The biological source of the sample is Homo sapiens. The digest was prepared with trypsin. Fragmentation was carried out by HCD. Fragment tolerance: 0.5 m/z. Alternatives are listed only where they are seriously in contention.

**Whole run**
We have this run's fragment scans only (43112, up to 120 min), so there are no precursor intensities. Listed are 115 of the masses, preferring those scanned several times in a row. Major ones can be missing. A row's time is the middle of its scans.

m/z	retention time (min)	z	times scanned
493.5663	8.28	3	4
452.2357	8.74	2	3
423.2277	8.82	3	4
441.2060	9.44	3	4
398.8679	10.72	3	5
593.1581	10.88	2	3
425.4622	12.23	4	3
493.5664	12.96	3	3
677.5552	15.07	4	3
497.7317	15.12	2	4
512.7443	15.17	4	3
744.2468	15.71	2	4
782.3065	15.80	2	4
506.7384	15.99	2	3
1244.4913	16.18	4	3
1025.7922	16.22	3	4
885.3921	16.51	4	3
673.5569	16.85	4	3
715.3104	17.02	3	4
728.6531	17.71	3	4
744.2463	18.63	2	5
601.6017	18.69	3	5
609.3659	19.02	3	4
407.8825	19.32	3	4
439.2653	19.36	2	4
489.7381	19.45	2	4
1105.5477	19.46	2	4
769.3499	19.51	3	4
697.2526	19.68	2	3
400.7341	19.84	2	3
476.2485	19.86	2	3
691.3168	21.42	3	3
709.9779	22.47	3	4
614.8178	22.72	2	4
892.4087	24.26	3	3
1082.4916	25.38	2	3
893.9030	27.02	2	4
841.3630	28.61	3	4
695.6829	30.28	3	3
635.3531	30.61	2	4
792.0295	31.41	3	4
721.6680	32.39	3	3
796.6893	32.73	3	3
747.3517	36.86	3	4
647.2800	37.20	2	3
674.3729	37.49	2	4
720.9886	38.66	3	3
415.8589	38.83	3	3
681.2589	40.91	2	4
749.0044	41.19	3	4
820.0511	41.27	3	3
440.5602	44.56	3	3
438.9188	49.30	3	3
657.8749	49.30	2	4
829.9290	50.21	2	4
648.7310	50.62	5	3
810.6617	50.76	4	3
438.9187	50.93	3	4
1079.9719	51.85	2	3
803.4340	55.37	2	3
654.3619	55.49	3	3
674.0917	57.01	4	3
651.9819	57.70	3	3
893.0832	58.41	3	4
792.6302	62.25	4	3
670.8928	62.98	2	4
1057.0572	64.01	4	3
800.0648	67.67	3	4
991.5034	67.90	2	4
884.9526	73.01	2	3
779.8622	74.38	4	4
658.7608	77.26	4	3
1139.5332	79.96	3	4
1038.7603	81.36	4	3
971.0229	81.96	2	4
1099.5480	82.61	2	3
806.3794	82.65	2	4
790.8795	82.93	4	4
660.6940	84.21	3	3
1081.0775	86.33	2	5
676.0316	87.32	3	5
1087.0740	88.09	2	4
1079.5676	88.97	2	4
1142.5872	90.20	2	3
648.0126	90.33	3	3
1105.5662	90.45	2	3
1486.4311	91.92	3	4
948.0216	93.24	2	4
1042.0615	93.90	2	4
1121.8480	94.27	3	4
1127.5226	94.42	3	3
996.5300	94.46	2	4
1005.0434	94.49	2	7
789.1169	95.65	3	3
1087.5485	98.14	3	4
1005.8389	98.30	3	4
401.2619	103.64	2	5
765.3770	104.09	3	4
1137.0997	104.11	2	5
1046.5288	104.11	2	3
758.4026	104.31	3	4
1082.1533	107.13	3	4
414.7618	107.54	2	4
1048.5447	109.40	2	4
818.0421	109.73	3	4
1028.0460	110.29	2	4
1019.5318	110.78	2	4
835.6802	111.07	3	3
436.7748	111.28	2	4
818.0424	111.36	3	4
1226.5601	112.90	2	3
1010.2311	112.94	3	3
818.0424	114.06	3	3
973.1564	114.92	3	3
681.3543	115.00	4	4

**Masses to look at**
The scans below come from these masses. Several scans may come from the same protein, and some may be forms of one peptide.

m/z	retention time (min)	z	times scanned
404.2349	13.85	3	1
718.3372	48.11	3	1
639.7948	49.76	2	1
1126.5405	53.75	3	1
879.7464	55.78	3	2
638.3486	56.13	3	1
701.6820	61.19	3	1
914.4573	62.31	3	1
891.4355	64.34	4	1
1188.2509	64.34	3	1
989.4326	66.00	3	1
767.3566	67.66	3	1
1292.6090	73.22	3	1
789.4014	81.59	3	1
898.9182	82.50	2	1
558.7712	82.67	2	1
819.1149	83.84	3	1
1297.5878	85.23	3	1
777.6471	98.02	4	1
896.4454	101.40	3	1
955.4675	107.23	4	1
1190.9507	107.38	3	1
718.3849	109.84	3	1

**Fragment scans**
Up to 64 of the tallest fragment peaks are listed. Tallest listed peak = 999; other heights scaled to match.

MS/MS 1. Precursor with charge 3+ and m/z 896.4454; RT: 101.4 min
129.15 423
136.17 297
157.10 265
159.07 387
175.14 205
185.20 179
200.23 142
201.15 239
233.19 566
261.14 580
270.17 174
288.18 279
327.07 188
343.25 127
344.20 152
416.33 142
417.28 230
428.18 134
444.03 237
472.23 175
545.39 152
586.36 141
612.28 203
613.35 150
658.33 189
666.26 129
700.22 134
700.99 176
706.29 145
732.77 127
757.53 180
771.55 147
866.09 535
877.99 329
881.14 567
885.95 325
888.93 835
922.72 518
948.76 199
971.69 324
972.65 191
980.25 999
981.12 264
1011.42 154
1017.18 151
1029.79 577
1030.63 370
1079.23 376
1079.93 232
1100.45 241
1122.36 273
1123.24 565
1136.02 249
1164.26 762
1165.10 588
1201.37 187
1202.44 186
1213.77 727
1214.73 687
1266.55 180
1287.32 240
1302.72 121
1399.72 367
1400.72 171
Suggested sequence: GVEGTWVDICNNPAMEAEILKEIR
Confidence in the match: fairly high
From: Long-chain-fatty-acid--CoA ligase 4 (ACSL4, O60488)
Peak labels: 129.15 is a2; 157.10 is b2; 159.07 is immonium W; 175.14 is y1; 270.17 is y2-H2O; 288.18 is y2; 343.25 is b4; 417.28 is y3; 444.03 is b5; 545.39 is y4; 612.28 is b6-H2O; 658.33 is y5; 700.22 is y12 2+; 757.53 is y13 2+; 771.55 is y6; 866.09 is y15 2+; 922.72 is y16 2+; 971.69 is y8; 972.65 is y8 isotope; 980.25 is y17 2+; 1029.79 is y18 2+; 1100.45 is y9; 1122.36 is y19 2+; 1136.02 is b21 2+; 1266.55 is y22 2+; 1302.72 is y11; 1399.72 is y12; 1400.72 is y12 isotope

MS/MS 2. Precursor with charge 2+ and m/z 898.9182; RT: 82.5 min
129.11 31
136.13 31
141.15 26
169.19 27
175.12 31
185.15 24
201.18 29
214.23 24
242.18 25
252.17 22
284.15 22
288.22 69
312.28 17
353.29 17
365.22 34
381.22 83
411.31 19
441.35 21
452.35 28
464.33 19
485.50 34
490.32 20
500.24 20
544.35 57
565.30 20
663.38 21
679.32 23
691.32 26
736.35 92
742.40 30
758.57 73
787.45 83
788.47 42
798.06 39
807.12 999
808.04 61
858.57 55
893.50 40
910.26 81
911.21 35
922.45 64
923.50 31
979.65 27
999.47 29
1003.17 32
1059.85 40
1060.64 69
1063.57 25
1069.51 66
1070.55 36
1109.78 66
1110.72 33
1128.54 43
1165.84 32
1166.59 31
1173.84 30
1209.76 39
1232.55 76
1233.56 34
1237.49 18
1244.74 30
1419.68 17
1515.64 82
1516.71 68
Suggested sequence: [+42.0106]-AAPPGEYFSVGSQVSCR
Confidence in the match: fairly high
From: Protein LSM12 (LSM12, Q3MHD2)
Peak labels: 136.13 is immonium Y; 175.12 is y1; 185.15 is b2; 365.22 is y3; 464.33 is y4; 565.30 is b6; 679.32 is y6; 736.35 is y7; 807.12 is y15 2+; 922.45 is y9; 923.50 is y9 isotope; 1069.51 is y10; 1070.55 is y10 isotope; 1232.55 is y11; 1233.56 is y11 isotope; 1515.64 is y14; 1516.71 is y14 isotope

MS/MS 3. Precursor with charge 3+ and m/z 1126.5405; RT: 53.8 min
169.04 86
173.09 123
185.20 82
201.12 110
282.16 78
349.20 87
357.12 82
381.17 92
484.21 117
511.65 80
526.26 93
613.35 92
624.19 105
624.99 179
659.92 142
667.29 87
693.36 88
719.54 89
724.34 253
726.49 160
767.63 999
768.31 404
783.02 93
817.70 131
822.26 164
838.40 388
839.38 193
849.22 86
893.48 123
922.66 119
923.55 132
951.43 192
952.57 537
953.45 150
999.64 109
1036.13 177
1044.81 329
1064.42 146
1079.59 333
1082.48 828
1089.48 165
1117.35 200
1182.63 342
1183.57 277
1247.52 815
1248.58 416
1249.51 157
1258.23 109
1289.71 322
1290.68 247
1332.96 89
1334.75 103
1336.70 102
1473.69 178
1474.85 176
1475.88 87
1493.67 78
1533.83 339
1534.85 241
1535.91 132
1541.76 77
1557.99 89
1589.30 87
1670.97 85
Suggested sequence: VTPTEEHVEGPLPSPVTNGTSPAQLNGGSACSSR isolated at M+1
Confidence in the match: low
Runners-up: VTPTEEHVEGPLPSPVTN[+0.9840]GTSPAQLNGGSACSSR [very low]; VTPTEEHVEGPLPSPVTNGTSPAQLN[+0.9840]GGSACSSR [very low]
The 1 Da shift has two readings: isotope or deamidation.
From: Na(+)/H(+) exchange regulatory cofactor NHE-RF2 (NHERF2, Q15599)
Peak labels for the first candidate: 173.09 is a2; 201.12 is b2; 349.20 is y3; 381.17 is b4-H2O; 667.29 is y7; 724.34 is y8; 838.40 is y9; 839.38 is y9 isotope; 893.48 is b8; 951.43 is y10; 952.57 is y20 2+; 1044.81 is y22 2+; 1079.59 is y11 or b10; 1247.52 is y13; 1248.58 is y13 isotope; 1289.71 is b12; 1290.68 is b12 isotope; 1334.75 is y14; 1473.69 is b14; 1474.85 is b14 isotope

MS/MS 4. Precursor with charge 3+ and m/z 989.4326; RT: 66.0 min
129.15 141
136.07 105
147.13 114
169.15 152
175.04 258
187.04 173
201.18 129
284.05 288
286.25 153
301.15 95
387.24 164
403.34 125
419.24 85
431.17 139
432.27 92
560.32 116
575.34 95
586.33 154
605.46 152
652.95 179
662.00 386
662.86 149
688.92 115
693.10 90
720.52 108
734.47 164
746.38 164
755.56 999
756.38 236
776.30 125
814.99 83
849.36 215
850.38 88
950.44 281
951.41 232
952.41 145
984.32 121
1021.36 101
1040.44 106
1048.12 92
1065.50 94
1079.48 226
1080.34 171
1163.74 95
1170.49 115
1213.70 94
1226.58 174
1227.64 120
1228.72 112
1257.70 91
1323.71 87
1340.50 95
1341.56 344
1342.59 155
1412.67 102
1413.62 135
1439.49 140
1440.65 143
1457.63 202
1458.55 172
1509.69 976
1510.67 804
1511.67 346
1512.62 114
Suggested sequence: SSSGSSDSKESMSTVPADFETDESVLMR
Confidence in the match: high
From: Histone RNA hairpin-binding protein (SLBP, Q14493)
Peak labels: 147.13 is a2; 175.04 is b2 or y1; 301.15 is b4-H2O; 419.24 is y3; 605.46 is y5; 720.52 is b15-H2O 2+; 734.47 is y6; 755.56 is y13 2+; 849.36 is y7; 850.38 is y7 isotope; 950.44 is y8; 1021.36 is b11-H2O; 1079.48 is y9; 1080.34 is y9 isotope; 1170.49 is b12; 1226.58 is y10; 1227.64 is y10 isotope; 1340.50 is b14-H2O; 1341.56 is y11; 1342.59 is y11 isotope; 1412.67 is y12; 1457.63 is b15; 1458.55 is b15 isotope; 1509.69 is y13; 1510.67 is y13 isotope

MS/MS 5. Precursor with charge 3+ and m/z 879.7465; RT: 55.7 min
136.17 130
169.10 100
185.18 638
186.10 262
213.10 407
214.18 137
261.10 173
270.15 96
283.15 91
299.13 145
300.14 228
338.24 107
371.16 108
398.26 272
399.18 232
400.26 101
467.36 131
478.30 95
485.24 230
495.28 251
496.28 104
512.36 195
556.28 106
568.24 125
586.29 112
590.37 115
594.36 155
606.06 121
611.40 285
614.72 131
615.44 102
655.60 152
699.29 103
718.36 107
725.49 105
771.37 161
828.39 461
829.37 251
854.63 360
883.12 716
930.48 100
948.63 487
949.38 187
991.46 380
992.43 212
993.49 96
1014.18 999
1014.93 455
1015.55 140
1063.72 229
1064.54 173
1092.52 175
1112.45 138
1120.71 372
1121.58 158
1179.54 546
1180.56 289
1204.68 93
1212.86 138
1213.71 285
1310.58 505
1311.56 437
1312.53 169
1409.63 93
Suggested sequence: VLGQNVMMGPNSVMSTYGSQASHNK
Confidence in the match: high
From: Forkhead box protein O1 (FOXO1, Q12778)
Peak labels: 136.17 is immonium Y; 185.18 is a2; 213.10 is b2; 261.10 is y2; 270.15 is b3; 398.26 is y3 or b4; 485.24 is y4; 495.28 is b5-NH3; 496.28 is b5-NH3 isotope; 512.36 is b5; 556.28 is y5; 590.37 is y11 2+; 594.36 is b6-NH3; 611.40 is b6; 614.72 is b12 2+; 655.60 is b13-H2O 2+ or y12 2+; 771.37 is y7; 828.39 is y8; 829.37 is y8 isotope; 854.63 is y16 2+; 883.12 is y17 2+; 930.48 is b9; 948.63 is y18 2+; 991.46 is y9; 992.43 is y9 isotope; 1014.18 is y19 2+; 1063.72 is y20 2+; 1092.52 is y10; 1120.71 is b22 2+ or y21 2+; 1179.54 is y11; 1180.56 is y11 isotope; 1310.58 is y12; 1311.56 is y12 isotope; 1409.63 is y13

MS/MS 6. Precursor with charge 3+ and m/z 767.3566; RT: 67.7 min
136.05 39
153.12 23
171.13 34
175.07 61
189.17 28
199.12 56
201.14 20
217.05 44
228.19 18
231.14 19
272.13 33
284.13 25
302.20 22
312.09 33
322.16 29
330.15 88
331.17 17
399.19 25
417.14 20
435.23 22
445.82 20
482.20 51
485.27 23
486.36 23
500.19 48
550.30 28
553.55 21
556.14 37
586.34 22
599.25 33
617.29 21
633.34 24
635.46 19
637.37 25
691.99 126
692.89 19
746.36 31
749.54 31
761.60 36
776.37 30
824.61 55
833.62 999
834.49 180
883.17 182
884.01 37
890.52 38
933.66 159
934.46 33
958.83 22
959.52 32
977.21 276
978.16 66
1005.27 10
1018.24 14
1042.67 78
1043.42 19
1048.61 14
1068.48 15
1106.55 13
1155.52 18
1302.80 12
Suggested sequence: ESMSTVPADFETDESVLMRR
Confidence in the match: high
From: Histone RNA hairpin-binding protein (SLBP, Q14493)
Peak labels: 175.07 is y1; 189.17 is a2; 199.12 is b2-H2O; 217.05 is b2; 330.15 is b3-H2O; 435.23 is b4; 445.82 is y7 2+; 617.29 is b6-H2O; 691.99 is y11 2+; 749.54 is y12 2+; 833.62 is y14 2+; 883.17 is y15 2+; 890.52 is y7; 933.66 is y16 2+; 977.21 is y17 2+; 1042.67 is y18 2+; 1106.55 is y9

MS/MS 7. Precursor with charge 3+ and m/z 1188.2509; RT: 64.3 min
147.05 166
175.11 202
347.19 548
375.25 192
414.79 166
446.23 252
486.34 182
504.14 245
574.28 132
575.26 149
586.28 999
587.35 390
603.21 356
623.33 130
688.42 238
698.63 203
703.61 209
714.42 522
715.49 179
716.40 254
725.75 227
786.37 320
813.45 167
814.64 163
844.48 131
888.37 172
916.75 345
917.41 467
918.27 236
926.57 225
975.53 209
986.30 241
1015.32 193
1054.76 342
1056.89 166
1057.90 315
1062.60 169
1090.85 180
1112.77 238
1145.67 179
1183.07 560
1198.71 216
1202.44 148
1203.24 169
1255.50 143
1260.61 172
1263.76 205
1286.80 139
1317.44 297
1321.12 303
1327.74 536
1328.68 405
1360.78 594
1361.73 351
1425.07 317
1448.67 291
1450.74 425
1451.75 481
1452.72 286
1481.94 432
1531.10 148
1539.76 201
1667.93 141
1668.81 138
Suggested sequence: ATSDEVLQSDLSAHYIPKETDGTEGTVEIETVK
Confidence in the match: fairly high
From: Protein phosphatase 1E (PPM1E, Q8WY54)
Peak labels: 147.05 is y1; 347.19 is y3; 375.25 is b4; 504.14 is b5; 575.26 is a6; 603.21 is b6; 716.40 is b7; 844.48 is b8; 917.41 is y17 2+; 975.53 is y9; 1054.76 is y19 2+; 1202.44 is y22 2+; 1317.44 is b13

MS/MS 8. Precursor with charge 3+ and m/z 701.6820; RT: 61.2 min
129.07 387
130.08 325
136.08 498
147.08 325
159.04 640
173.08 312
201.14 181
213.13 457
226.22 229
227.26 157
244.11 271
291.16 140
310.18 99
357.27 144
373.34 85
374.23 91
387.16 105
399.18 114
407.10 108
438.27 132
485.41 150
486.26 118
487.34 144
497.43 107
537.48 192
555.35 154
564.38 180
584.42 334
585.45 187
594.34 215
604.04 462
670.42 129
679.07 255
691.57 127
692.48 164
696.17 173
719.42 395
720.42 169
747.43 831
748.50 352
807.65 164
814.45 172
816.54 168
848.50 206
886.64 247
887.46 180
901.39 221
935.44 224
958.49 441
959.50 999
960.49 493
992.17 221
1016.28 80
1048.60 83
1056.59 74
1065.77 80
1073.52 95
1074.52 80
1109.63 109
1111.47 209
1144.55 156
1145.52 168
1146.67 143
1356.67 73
Suggested sequence: RLGLGSYPDWGSNYYQVK
Confidence in the match: high
From: FAD synthase (FLAD1, Q8NFF5)
Peak labels: 129.07 is a1 or y1-H2O; 136.08 is immonium Y; 147.08 is y1; 159.04 is immonium W; 310.18 is b3-NH3; 357.27 is y3-NH3; 374.23 is y3; 497.43 is b5; 584.42 is b6; 679.07 is y11 2+; 719.42 is a7; 747.43 is b7; 748.50 is b7 isotope; 814.45 is y6; 901.39 is y7; 958.49 is y8; 959.50 is b9; 960.49 is b9 isotope; 1144.55 is y9; 1145.52 is b10; 1146.67 is b10 isotope; 1356.67 is y11

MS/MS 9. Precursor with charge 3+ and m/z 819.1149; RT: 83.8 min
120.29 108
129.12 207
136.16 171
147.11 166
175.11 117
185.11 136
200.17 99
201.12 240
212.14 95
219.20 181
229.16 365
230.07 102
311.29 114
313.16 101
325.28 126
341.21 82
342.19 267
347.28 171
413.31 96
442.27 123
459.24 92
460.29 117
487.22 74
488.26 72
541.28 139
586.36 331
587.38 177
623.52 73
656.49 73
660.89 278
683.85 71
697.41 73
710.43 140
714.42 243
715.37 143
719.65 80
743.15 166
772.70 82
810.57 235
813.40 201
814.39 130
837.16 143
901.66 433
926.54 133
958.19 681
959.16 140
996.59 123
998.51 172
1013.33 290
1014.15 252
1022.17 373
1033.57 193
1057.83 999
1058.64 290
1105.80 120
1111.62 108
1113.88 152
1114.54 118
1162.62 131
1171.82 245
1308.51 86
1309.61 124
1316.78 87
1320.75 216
Suggested sequence: LDIAQLEENLKEKNDEILSLK
Confidence in the match: high
From: Hyaluronan mediated motility receptor (HMMR, O75330)
Peak labels: 129.12 is y1-H2O; 147.11 is y1; 201.12 is a2; 229.16 is b2; 342.19 is b3; 347.28 is y3; 413.31 is b4; 442.27 is y4-H2O; 460.29 is y4; 541.28 is b5; 772.70 is y13 2+; 813.40 is parent-H2O 3+; 837.16 is y14 2+; 901.66 is y15 2+; 958.19 is y16 2+; 998.51 is b17 2+ or a9; 1022.17 is y17 2+; 1057.83 is y18 2+; 1114.54 is y19 2+; 1171.82 is y20 2+; 1316.78 is y11

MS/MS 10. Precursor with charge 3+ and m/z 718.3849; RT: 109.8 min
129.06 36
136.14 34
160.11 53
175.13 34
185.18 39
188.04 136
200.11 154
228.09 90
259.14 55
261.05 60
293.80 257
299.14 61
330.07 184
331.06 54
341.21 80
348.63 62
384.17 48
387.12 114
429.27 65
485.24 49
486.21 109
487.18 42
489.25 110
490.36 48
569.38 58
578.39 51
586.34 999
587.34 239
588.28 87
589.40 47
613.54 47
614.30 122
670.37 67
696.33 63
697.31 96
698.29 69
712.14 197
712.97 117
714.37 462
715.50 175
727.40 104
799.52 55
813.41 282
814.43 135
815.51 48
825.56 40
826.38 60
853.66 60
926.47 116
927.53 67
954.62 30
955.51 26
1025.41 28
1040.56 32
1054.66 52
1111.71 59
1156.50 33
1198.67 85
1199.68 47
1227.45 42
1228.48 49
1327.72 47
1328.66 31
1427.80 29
Suggested sequence: SELEEQQMHLNVGLRKIK isolated at M+1
Confidence in the match: medium
Peak labels: 129.06 is y1-H2O; 330.07 is b3; 670.37 is b11 2+; 696.33 is y6-H2O; 697.31 is y6-NH3; 712.14 is parent-H2O 3+; 714.37 is y6; 715.50 is y6 isotope; 813.41 is y7; 814.43 is y7 isotope; 826.38 is b7-H2O; 1040.56 is y9

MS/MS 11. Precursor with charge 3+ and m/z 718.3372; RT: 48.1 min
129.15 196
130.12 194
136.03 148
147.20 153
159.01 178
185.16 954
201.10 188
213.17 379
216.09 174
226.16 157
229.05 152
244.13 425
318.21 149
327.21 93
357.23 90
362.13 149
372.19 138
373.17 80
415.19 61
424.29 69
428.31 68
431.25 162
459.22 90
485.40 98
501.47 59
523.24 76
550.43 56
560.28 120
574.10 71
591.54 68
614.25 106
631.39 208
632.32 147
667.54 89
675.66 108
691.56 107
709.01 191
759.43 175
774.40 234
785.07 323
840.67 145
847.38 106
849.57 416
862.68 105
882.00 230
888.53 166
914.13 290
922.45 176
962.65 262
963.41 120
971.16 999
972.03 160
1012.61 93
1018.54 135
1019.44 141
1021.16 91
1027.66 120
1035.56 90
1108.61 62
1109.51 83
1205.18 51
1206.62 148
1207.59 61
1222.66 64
Suggested sequence: VLNEECDQNWYKAELNGK
Confidence in the match: fairly high
From: Growth factor receptor-bound protein 2 (GRB2, P62993)
Peak labels: 129.15 is y1-H2O; 136.03 is immonium Y; 147.20 is y1; 159.01 is immonium W; 185.16 is a2; 213.17 is b2; 216.09 is y4 2+; 318.21 is y3; 327.21 is b3; 428.31 is a4; 431.25 is y4; 523.24 is b9 2+; 560.28 is y5; 631.39 is y6; 759.43 is y7; 785.07 is y13 2+; 849.57 is y14 2+; 914.13 is y15 2+; 922.45 is y8; 971.16 is y16 2+; 1018.54 is y17-H2O 2+; 1027.66 is y17 2+; 1108.61 is y9; 1222.66 is y10

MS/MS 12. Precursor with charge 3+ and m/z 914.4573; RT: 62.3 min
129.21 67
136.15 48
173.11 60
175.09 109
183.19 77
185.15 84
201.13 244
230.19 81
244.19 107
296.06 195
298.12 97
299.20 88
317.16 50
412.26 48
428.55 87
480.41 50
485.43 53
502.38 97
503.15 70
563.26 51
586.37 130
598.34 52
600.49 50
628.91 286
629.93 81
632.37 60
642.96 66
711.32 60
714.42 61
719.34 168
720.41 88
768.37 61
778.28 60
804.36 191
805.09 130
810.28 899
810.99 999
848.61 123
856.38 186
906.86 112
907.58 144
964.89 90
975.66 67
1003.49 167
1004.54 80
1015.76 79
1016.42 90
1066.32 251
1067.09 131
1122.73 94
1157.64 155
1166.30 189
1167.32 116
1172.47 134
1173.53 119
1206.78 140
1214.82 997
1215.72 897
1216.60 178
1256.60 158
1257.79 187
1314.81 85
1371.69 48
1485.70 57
Suggested sequence: LSIPSLTCNPDKTDGPVFHSNTLER
Confidence in the match: fairly high
From: Angiomotin (AMOT, Q4VCS5)
Peak labels: 173.11 is a2; 175.09 is y1; 183.19 is b2-H2O; 201.13 is b2; 317.16 is y5 2+; 480.41 is b5-H2O; 502.38 is y8 2+; 600.49 is y10 2+; 628.91 is y11 2+; 632.37 is y5; 642.96 is y17 3+; 711.32 is y19 3+; 719.34 is y6; 720.41 is y6 isotope; 810.28 is y22 3+; 856.38 is y7; 906.86 is y16 2+; 1003.49 is y8; 1004.54 is y8 isotope; 1015.76 is y18 2+; 1066.32 is y19 2+; 1122.73 is y20 2+; 1166.30 is y21 2+; 1214.82 is y22 2+; 1256.60 is y11; 1314.81 is y24 2+; 1371.69 is y12; 1485.70 is b14

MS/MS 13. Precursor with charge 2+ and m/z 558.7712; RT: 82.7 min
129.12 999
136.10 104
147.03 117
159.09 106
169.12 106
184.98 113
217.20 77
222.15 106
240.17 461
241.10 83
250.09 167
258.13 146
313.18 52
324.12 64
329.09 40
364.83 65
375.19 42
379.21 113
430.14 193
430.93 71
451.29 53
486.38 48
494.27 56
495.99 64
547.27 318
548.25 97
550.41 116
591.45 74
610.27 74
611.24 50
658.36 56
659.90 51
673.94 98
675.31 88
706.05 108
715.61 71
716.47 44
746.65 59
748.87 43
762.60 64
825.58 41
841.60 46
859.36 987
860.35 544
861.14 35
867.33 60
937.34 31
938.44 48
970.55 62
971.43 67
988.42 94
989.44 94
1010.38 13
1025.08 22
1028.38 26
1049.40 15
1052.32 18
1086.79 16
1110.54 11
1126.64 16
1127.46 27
Suggested sequence: KEPSQPAECK
Confidence in the match: fairly high
From: Isoform 2 of Nucleosome assembly protein 1-like 4 (NAP1L4, Q99733-2)
Peak labels: 129.12 is y1-H2O; 147.03 is y1; 240.17 is b2-H2O; 250.09 is y2; 258.13 is b2; 379.21 is y3; 430.14 is y8 2+; 547.27 is y5; 548.25 is y5 isotope; 658.36 is y6-NH3; 675.31 is y6; 859.36 is y8; 860.35 is y8 isotope; 867.33 is b8; 971.43 is y9-NH3; 988.42 is y9

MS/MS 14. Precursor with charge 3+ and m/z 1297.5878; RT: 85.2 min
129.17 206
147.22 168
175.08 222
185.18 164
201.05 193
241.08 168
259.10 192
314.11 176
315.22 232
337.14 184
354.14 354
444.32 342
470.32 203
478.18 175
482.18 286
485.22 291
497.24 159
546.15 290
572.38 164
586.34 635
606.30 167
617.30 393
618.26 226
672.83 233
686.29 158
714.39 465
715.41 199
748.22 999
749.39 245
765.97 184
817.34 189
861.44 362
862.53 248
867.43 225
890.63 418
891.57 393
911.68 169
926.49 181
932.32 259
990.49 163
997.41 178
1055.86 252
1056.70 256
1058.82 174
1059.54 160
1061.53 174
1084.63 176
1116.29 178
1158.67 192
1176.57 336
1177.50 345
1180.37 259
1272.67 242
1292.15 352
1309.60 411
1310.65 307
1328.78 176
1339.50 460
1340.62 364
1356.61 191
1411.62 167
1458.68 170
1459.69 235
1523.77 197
Suggested sequence: [+42.0106]-AAEEPQQQKQEPLGSDSEGVNCLAYDEAIMAQQDR
Confidence in the match: fairly high
From: Ubiquitin thioesterase OTUB1 (OTUB1, Q96FW1)
Peak labels: 175.08 is y1; 185.18 is b2; 314.11 is b3; 546.15 is y4; 617.30 is y5; 748.22 is y6; 749.39 is y6 isotope; 861.44 is y7; 862.53 is y7 isotope; 932.32 is y8; 1056.70 is y19 2+; 1061.53 is y9; 1176.57 is y10; 1177.50 is y22-H2O 2+; 1180.37 is b10; 1309.60 is b11; 1310.65 is b11 isotope; 1339.50 is y11; 1340.62 is y11 isotope; 1523.77 is y13

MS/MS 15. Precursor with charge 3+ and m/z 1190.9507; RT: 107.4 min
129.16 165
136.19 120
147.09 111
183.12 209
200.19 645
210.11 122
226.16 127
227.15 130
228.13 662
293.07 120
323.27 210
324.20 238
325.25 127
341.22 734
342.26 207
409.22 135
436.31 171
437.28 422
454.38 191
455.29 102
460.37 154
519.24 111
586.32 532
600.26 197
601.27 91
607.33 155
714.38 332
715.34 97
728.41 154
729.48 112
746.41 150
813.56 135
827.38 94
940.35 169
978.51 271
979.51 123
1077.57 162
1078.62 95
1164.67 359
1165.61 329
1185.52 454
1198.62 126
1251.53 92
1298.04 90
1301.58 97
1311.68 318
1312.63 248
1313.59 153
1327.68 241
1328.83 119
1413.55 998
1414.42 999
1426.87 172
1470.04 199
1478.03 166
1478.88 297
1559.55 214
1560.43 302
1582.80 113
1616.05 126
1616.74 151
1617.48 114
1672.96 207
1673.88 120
Suggested sequence: QVLLYEPQVNSPKDFTEGTLFSVNQEFSLIK
Confidence in the match: fairly high
From: Cullin-5 (CUL5, Q93034)
Peak labels: 129.16 is y1-H2O; 136.19 is immonium Y; 147.09 is y1; 200.19 is a2; 210.11 is b2-H2O; 228.13 is b2; 323.27 is b3-H2O; 324.20 is b3-NH3; 341.22 is b3; 436.31 is b4-H2O; 437.28 is b4-NH3; 454.38 is b4; 460.37 is y4; 600.26 is b5-NH3; 601.27 is b5-NH3 isotope; 607.33 is y5; 728.41 is b6-H2O; 746.41 is b6; 978.51 is y8; 979.51 is y8 isotope; 1077.57 is y9; 1078.62 is y9 isotope; 1164.67 is y10; 1165.61 is y10 isotope; 1251.53 is y22 2+; 1311.68 is y11; 1312.63 is y11 isotope; 1413.55 is y25 2+; 1478.03 is y26 2+; 1478.88 is b13-H2O; 1559.55 is y27 2+; 1582.80 is y14; 1616.05 is y28 2+

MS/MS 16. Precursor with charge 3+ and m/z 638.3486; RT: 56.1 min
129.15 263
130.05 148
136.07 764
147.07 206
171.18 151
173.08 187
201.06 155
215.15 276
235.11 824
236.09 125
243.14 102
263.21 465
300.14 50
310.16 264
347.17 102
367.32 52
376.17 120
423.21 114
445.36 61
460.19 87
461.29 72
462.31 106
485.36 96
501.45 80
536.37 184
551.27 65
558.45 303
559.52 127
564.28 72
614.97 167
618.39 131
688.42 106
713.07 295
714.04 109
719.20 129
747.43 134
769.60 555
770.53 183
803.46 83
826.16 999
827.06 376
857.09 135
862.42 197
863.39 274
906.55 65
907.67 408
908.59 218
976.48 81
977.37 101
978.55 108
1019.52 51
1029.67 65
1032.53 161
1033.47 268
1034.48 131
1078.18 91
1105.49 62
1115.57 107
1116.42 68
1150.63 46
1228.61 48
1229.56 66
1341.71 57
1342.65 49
Suggested sequence: VYLLYRPGHYDILYK
Confidence in the match: high
From: Ubiquitin thioesterase OTUB1 (OTUB1, Q96FW1)
Peak labels: 129.15 is y1-H2O; 136.07 is immonium Y; 147.07 is y1; 235.11 is a2; 263.21 is b2; 310.16 is y2; 367.32 is b9 3+; 376.17 is b3; 423.21 is y3; 460.19 is b11 3+; 536.37 is y4; 551.27 is y13 3+; 713.07 is y11 2+; 769.60 is y12 2+; 826.16 is y13 2+; 907.67 is y14 2+; 1105.49 is y9

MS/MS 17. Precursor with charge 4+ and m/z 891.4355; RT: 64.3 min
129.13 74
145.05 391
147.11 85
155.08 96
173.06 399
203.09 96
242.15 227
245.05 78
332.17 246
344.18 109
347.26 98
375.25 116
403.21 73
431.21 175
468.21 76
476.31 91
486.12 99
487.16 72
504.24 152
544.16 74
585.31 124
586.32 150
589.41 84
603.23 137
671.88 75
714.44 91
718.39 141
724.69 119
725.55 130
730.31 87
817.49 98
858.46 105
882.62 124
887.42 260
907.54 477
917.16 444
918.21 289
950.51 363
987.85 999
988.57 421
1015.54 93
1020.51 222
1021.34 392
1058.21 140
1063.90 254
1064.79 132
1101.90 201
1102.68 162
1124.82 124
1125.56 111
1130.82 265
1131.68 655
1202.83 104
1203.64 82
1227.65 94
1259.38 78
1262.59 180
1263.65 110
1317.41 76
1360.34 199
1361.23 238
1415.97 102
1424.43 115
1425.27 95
The same neutral mass as scan 7, at another charge and at about the same time. The peaks in common include scan 7's b4, b5, b6, b13, y1, y3, y17 2+ and y22 2+.
Suggested sequence: ATSDEVLQSDLSAHYIPKETDGTEGTVEIETVK
Confidence in the match: high
From: Protein phosphatase 1E (PPM1E, Q8WY54)
Peak labels: 129.13 is y1-H2O; 145.05 is a2; 147.11 is y1; 155.08 is b2-H2O; 173.06 is b2; 242.15 is b3-H2O; 347.26 is y3; 375.25 is b4; 476.31 is y4; 486.12 is b5-H2O; 504.24 is b5; 585.31 is b6-H2O; 589.41 is y5; 603.23 is b6; 718.39 is y6; 817.49 is y7; 882.62 is b25 3+; 907.54 is y25 3+; 917.16 is y17 2+; 987.85 is y27 3+; 1020.51 is y28 3+; 1063.90 is y29 3+; 1101.90 is y30 3+; 1202.83 is y22 2+; 1259.38 is y23 2+; 1262.59 is y12; 1263.65 is y12 isotope; 1317.41 is b13; 1360.34 is y25 2+; 1424.43 is y26 2+

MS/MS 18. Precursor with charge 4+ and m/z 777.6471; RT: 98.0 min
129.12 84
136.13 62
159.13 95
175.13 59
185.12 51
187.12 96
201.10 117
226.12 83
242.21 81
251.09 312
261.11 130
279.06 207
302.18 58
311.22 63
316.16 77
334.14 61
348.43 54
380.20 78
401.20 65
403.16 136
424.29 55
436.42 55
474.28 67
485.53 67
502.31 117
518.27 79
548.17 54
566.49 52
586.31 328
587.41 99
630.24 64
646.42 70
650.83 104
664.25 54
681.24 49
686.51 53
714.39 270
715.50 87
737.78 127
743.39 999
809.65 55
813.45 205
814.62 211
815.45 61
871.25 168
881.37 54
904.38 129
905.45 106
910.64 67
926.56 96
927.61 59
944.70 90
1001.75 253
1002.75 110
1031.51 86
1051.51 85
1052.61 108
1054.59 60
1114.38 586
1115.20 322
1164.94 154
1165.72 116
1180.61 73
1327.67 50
Suggested sequence: DYTGEDVTPQNFLAVLRGDAEAVKGIGSGK
Confidence in the match: fairly high
From: Legumain (LGMN, Q99538)
Peak labels: 129.12 is y1-H2O; 136.13 is immonium Y; 187.12 is y2-NH3; 251.09 is a2; 261.11 is b2-H2O; 279.06 is b2; 380.20 is b3; 518.27 is y6; 548.17 is b5-H2O; 630.24 is y19 3+; 646.42 is y7; 681.24 is b6; 743.39 is y22 3+; 814.62 is y17 2+; 871.25 is y18 2+; 881.37 is b8; 944.70 is y19 2+; 1001.75 is y20 2+; 1114.38 is y22 2+; 1164.94 is y23 2+

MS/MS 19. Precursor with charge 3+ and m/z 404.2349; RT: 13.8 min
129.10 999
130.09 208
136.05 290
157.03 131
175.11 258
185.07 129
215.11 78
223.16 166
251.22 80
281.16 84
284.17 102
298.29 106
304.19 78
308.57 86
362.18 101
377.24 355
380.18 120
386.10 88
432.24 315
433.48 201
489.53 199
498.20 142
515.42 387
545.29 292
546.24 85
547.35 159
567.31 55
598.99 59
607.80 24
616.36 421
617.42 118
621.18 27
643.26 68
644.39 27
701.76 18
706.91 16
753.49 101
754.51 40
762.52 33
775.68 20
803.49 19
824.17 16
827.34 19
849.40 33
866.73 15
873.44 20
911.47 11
Suggested sequence: SKELHAIKER
Confidence in the match: high
From: Probable ATP-dependent RNA helicase DDX23 (DDX23, Q9BUQ8)
Peak labels: 157.03 is y1-H2O; 175.11 is y1; 223.16 is b6 3+; 298.29 is b5 2+; 304.19 is y2; 308.57 is y5 2+; 377.24 is y6 2+; 432.24 is y3; 498.20 is y8 2+; 545.29 is y4; 546.24 is y4 isotope; 616.36 is y5; 617.42 is y5 isotope; 753.49 is y6; 754.51 is y6 isotope; 849.40 is y7-NH3

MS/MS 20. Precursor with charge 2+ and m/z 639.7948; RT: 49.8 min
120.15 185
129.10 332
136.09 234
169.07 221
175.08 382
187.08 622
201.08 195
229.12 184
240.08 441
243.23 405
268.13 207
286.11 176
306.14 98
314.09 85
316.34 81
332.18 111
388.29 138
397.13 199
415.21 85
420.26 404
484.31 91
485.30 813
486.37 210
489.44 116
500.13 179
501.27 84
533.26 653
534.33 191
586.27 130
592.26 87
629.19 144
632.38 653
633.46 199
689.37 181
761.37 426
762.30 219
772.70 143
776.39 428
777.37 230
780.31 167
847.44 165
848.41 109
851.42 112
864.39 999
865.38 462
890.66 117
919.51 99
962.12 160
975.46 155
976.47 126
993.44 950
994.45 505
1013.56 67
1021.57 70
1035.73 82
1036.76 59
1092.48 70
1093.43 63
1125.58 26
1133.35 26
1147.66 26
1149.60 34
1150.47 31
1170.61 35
Suggested sequence: EGVECEVINMR
Confidence in the match: fairly high
From: Pyruvate dehydrogenase E1 component subunit beta, mitochondrial (PDHB, P11177)
Peak labels: 169.07 is b2-H2O; 175.08 is y1; 187.08 is b2; 268.13 is b3-H2O; 286.11 is b3; 306.14 is y2; 397.13 is b4-H2O; 415.21 is b4; 420.26 is y3; 500.13 is b5-H2O; 533.26 is y4; 534.33 is y4 isotope; 629.19 is b6-H2O; 632.38 is y5; 633.46 is y5 isotope; 761.37 is y6; 762.30 is y6 isotope; 864.39 is y7; 865.38 is y7 isotope; 975.46 is y8-H2O; 993.44 is y8; 994.45 is y8 isotope; 1092.48 is y9; 1149.60 is y10; 1150.47 is y10 isotope

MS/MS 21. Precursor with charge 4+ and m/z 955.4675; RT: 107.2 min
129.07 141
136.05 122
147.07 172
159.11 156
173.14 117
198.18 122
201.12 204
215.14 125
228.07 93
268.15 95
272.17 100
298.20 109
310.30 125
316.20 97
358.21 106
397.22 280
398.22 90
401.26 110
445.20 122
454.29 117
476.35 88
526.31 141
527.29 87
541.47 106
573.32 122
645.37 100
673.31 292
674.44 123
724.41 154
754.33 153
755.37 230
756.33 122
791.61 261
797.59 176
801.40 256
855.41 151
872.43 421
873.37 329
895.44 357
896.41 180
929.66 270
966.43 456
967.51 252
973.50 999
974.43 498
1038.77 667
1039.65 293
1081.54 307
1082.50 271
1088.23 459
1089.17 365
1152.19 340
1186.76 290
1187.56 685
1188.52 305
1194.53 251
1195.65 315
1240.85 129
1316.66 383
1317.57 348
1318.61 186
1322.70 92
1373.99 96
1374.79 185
Suggested sequence: SSAAHTQATLLLQEKYDSMVQSLEDVTAQFESYK
Confidence in the match: high
From: Hyaluronan mediated motility receptor (HMMR, O75330)
Peak labels: 129.07 is y1-H2O; 136.05 is immonium Y; 147.07 is y1 or a2; 159.11 is b4 2+; 228.07 is b3-H2O or b5 2+; 310.30 is y2; 397.22 is y3; 398.22 is y3 isotope; 401.26 is y6 2+; 454.29 is b5; 526.31 is y4; 541.47 is b11 2+; 673.31 is y5; 674.44 is y5 isotope; 754.33 is b8; 797.59 is b22 3+; 801.40 is y6; 855.41 is b9; 872.43 is y7; 929.66 is b17 2+; 973.50 is y8; 974.43 is y8 isotope; 1038.77 is b19 2+; 1081.54 is b11; 1088.23 is b20 2+; 1152.19 is b21 2+; 1186.76 is b22-H2O 2+; 1187.56 is y10; 1188.52 is y10 isotope; 1194.53 is b12; 1195.65 is b22 2+; 1316.66 is y11; 1317.57 is y11 isotope; 1322.70 is b13

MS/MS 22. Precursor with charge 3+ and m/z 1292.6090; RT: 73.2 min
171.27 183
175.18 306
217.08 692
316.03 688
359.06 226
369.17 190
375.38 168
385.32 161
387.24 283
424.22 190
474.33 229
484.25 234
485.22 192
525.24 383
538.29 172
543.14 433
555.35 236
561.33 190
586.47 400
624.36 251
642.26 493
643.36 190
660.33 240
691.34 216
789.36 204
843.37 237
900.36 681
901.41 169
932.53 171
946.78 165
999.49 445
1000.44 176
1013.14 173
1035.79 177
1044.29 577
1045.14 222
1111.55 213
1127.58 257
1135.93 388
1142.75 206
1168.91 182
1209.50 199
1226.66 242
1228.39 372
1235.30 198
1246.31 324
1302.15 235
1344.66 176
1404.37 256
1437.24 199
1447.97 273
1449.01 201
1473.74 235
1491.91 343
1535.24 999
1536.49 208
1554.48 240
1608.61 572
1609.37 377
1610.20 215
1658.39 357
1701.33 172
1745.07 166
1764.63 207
Suggested sequence: SEVASSVFSSSSTQGVTNHAPLSGESLTQVGSDCYTVR isolated at M+1
Confidence in the match: low
Runners-up: SEVASSVFSSSSTQGVTN[+0.9840]HAPLSGESLTQVGSDCYTVR [very low]
The 1 Da shift has two readings: isotope or deamidation.
From: Oxysterol-binding protein-related protein 11 (OSBPL11, Q9BXB4)
Peak labels for the first candidate: 175.18 is y1; 217.08 is b2; 316.03 is b3; 369.17 is b4-H2O; 375.38 is y3; 387.24 is b4; 474.33 is b5; 538.29 is y4; 561.33 is b6; 624.36 is y5-NH3; 642.26 is b7-H2O; 643.36 is b7-H2O isotope; 660.33 is b7; 789.36 is b8-H2O; 843.37 is y7; 900.36 is y8; 901.41 is y8 isotope; 946.78 is b19 2+; 999.49 is y9; 1000.44 is y9 isotope; 1127.58 is y10; 1228.39 is y11; 1246.31 is y24 2+; 1404.37 is y27 2+; 1447.97 is y28 2+; 1608.61 is y31 2+; 1701.33 is y33 2+; 1745.07 is y34 2+

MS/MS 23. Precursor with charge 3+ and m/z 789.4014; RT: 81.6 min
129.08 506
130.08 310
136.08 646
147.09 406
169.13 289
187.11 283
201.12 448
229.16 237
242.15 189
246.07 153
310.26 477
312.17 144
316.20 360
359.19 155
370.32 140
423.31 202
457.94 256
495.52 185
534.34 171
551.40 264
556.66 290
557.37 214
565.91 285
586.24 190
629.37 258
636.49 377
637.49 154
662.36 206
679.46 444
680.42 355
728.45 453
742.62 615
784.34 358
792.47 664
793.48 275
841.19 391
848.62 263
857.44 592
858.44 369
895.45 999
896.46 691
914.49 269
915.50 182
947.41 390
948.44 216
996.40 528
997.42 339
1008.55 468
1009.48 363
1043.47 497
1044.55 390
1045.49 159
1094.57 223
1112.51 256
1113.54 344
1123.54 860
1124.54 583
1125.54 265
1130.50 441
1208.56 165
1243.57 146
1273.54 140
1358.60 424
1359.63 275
Suggested sequence: ITREEVEGESLDLCLQQLYK
Confidence in the match: fairly high
From: Protein phosphatase 1E (PPM1E, Q8WY54)
Peak labels: 129.08 is y1-H2O; 136.08 is immonium Y; 147.09 is y1; 187.11 is a2; 310.26 is y2; 423.31 is y3; 457.94 is b8 2+; 534.34 is y4-NH3; 551.40 is y4; 556.66 is b10-H2O 2+; 565.91 is b10 2+; 629.37 is b5; 662.36 is y11 2+ or y5-NH3; 679.46 is y5; 728.45 is b6; 792.47 is y6; 793.48 is y6 isotope; 857.44 is b7; 858.44 is b7 isotope; 895.45 is y7; 896.46 is y7 isotope; 914.49 is b8; 915.50 is b8 isotope; 1008.55 is y8; 1009.48 is y8 isotope; 1043.47 is b9; 1044.55 is b9 isotope; 1112.51 is b10-H2O; 1123.54 is y9; 1124.54 is y9 isotope; 1130.50 is b10; 1243.57 is b11; 1358.60 is b12; 1359.63 is b12 isotope

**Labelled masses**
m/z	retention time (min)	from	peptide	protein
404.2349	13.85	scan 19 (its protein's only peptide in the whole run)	SKELHAIKER	DDX23 (rests on one peptide)
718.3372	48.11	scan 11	VLNEECDQNWYKAELNGK	GRB2
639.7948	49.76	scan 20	EGVECEVINMR	PDHB
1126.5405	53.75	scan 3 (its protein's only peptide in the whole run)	VTPTEEHVEGPLPSPVTNGTSPAQLNGGSACSSR isolated at M+1 (uncertain)	NHERF2 (rests on one peptide)
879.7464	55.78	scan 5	VLGQNVMMGPNSVMSTYGSQASHNK	FOXO1
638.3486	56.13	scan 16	VYLLYRPGHYDILYK	OTUB1
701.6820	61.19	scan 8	RLGLGSYPDWGSNYYQVK	FLAD1
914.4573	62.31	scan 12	LSIPSLTCNPDKTDGPVFHSNTLER	AMOT
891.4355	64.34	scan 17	ATSDEVLQSDLSAHYIPKETDGTEGTVEIETVK	PPM1E
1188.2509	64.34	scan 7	ATSDEVLQSDLSAHYIPKETDGTEGTVEIETVK	PPM1E
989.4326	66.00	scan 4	SSSGSSDSKESMSTVPADFETDESVLMR	SLBP
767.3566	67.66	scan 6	ESMSTVPADFETDESVLMRR	SLBP
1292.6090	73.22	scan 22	SEVASSVFSSSSTQGVTNHAPLSGESLTQVGSDCYTVR isolated at M+1 (uncertain)	OSBPL11
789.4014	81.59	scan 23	ITREEVEGESLDLCLQQLYK	PPM1E
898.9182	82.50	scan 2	[+42.0106]-AAPPGEYFSVGSQVSCR	LSM12
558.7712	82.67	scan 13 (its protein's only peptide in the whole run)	KEPSQPAECK	NAP1L4 (rests on one peptide)
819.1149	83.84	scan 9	LDIAQLEENLKEKNDEILSLK	HMMR
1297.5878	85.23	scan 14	[+42.0106]-AAEEPQQQKQEPLGSDSEGVNCLAYDEAIMAQQDR	OTUB1
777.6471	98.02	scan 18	DYTGEDVTPQNFLAVLRGDAEAVKGIGSGK	LGMN
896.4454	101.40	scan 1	GVEGTWVDICNNPAMEAEILKEIR	ACSL4
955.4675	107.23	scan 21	SSAAHTQATLLLQEKYDSMVQSLEDVTAQFESYK	HMMR
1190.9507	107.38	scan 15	QVLLYEPQVNSPKDFTEGTLFSVNQEFSLIK	CUL5
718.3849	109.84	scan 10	SELEEQQMHLNVGLRKIK isolated at M+1 (uncertain)	-

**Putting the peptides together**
- Scans 4 and 6: 2 peptides of Histone RNA hairpin-binding protein (SLBP, Q14493). These scans cover residues 110-138 of its 270 residues.
- Scans 7, 17 and 23: 2 peptides of Protein phosphatase 1E (PPM1E, Q8WY54). These scans cover residues 135-154 and 168-200 of its 755 residues.
- Scans 9 and 21: 2 peptides of Hyaluronan mediated motility receptor (HMMR, O75330). These scans cover residues 252-272 and 430-463 of its 724 residues.
- Scans 14 and 16: 2 peptides of Ubiquitin thioesterase OTUB1 (OTUB1, Q96FW1). These scans cover residues 2-36 and 257-271 of its 271 residues.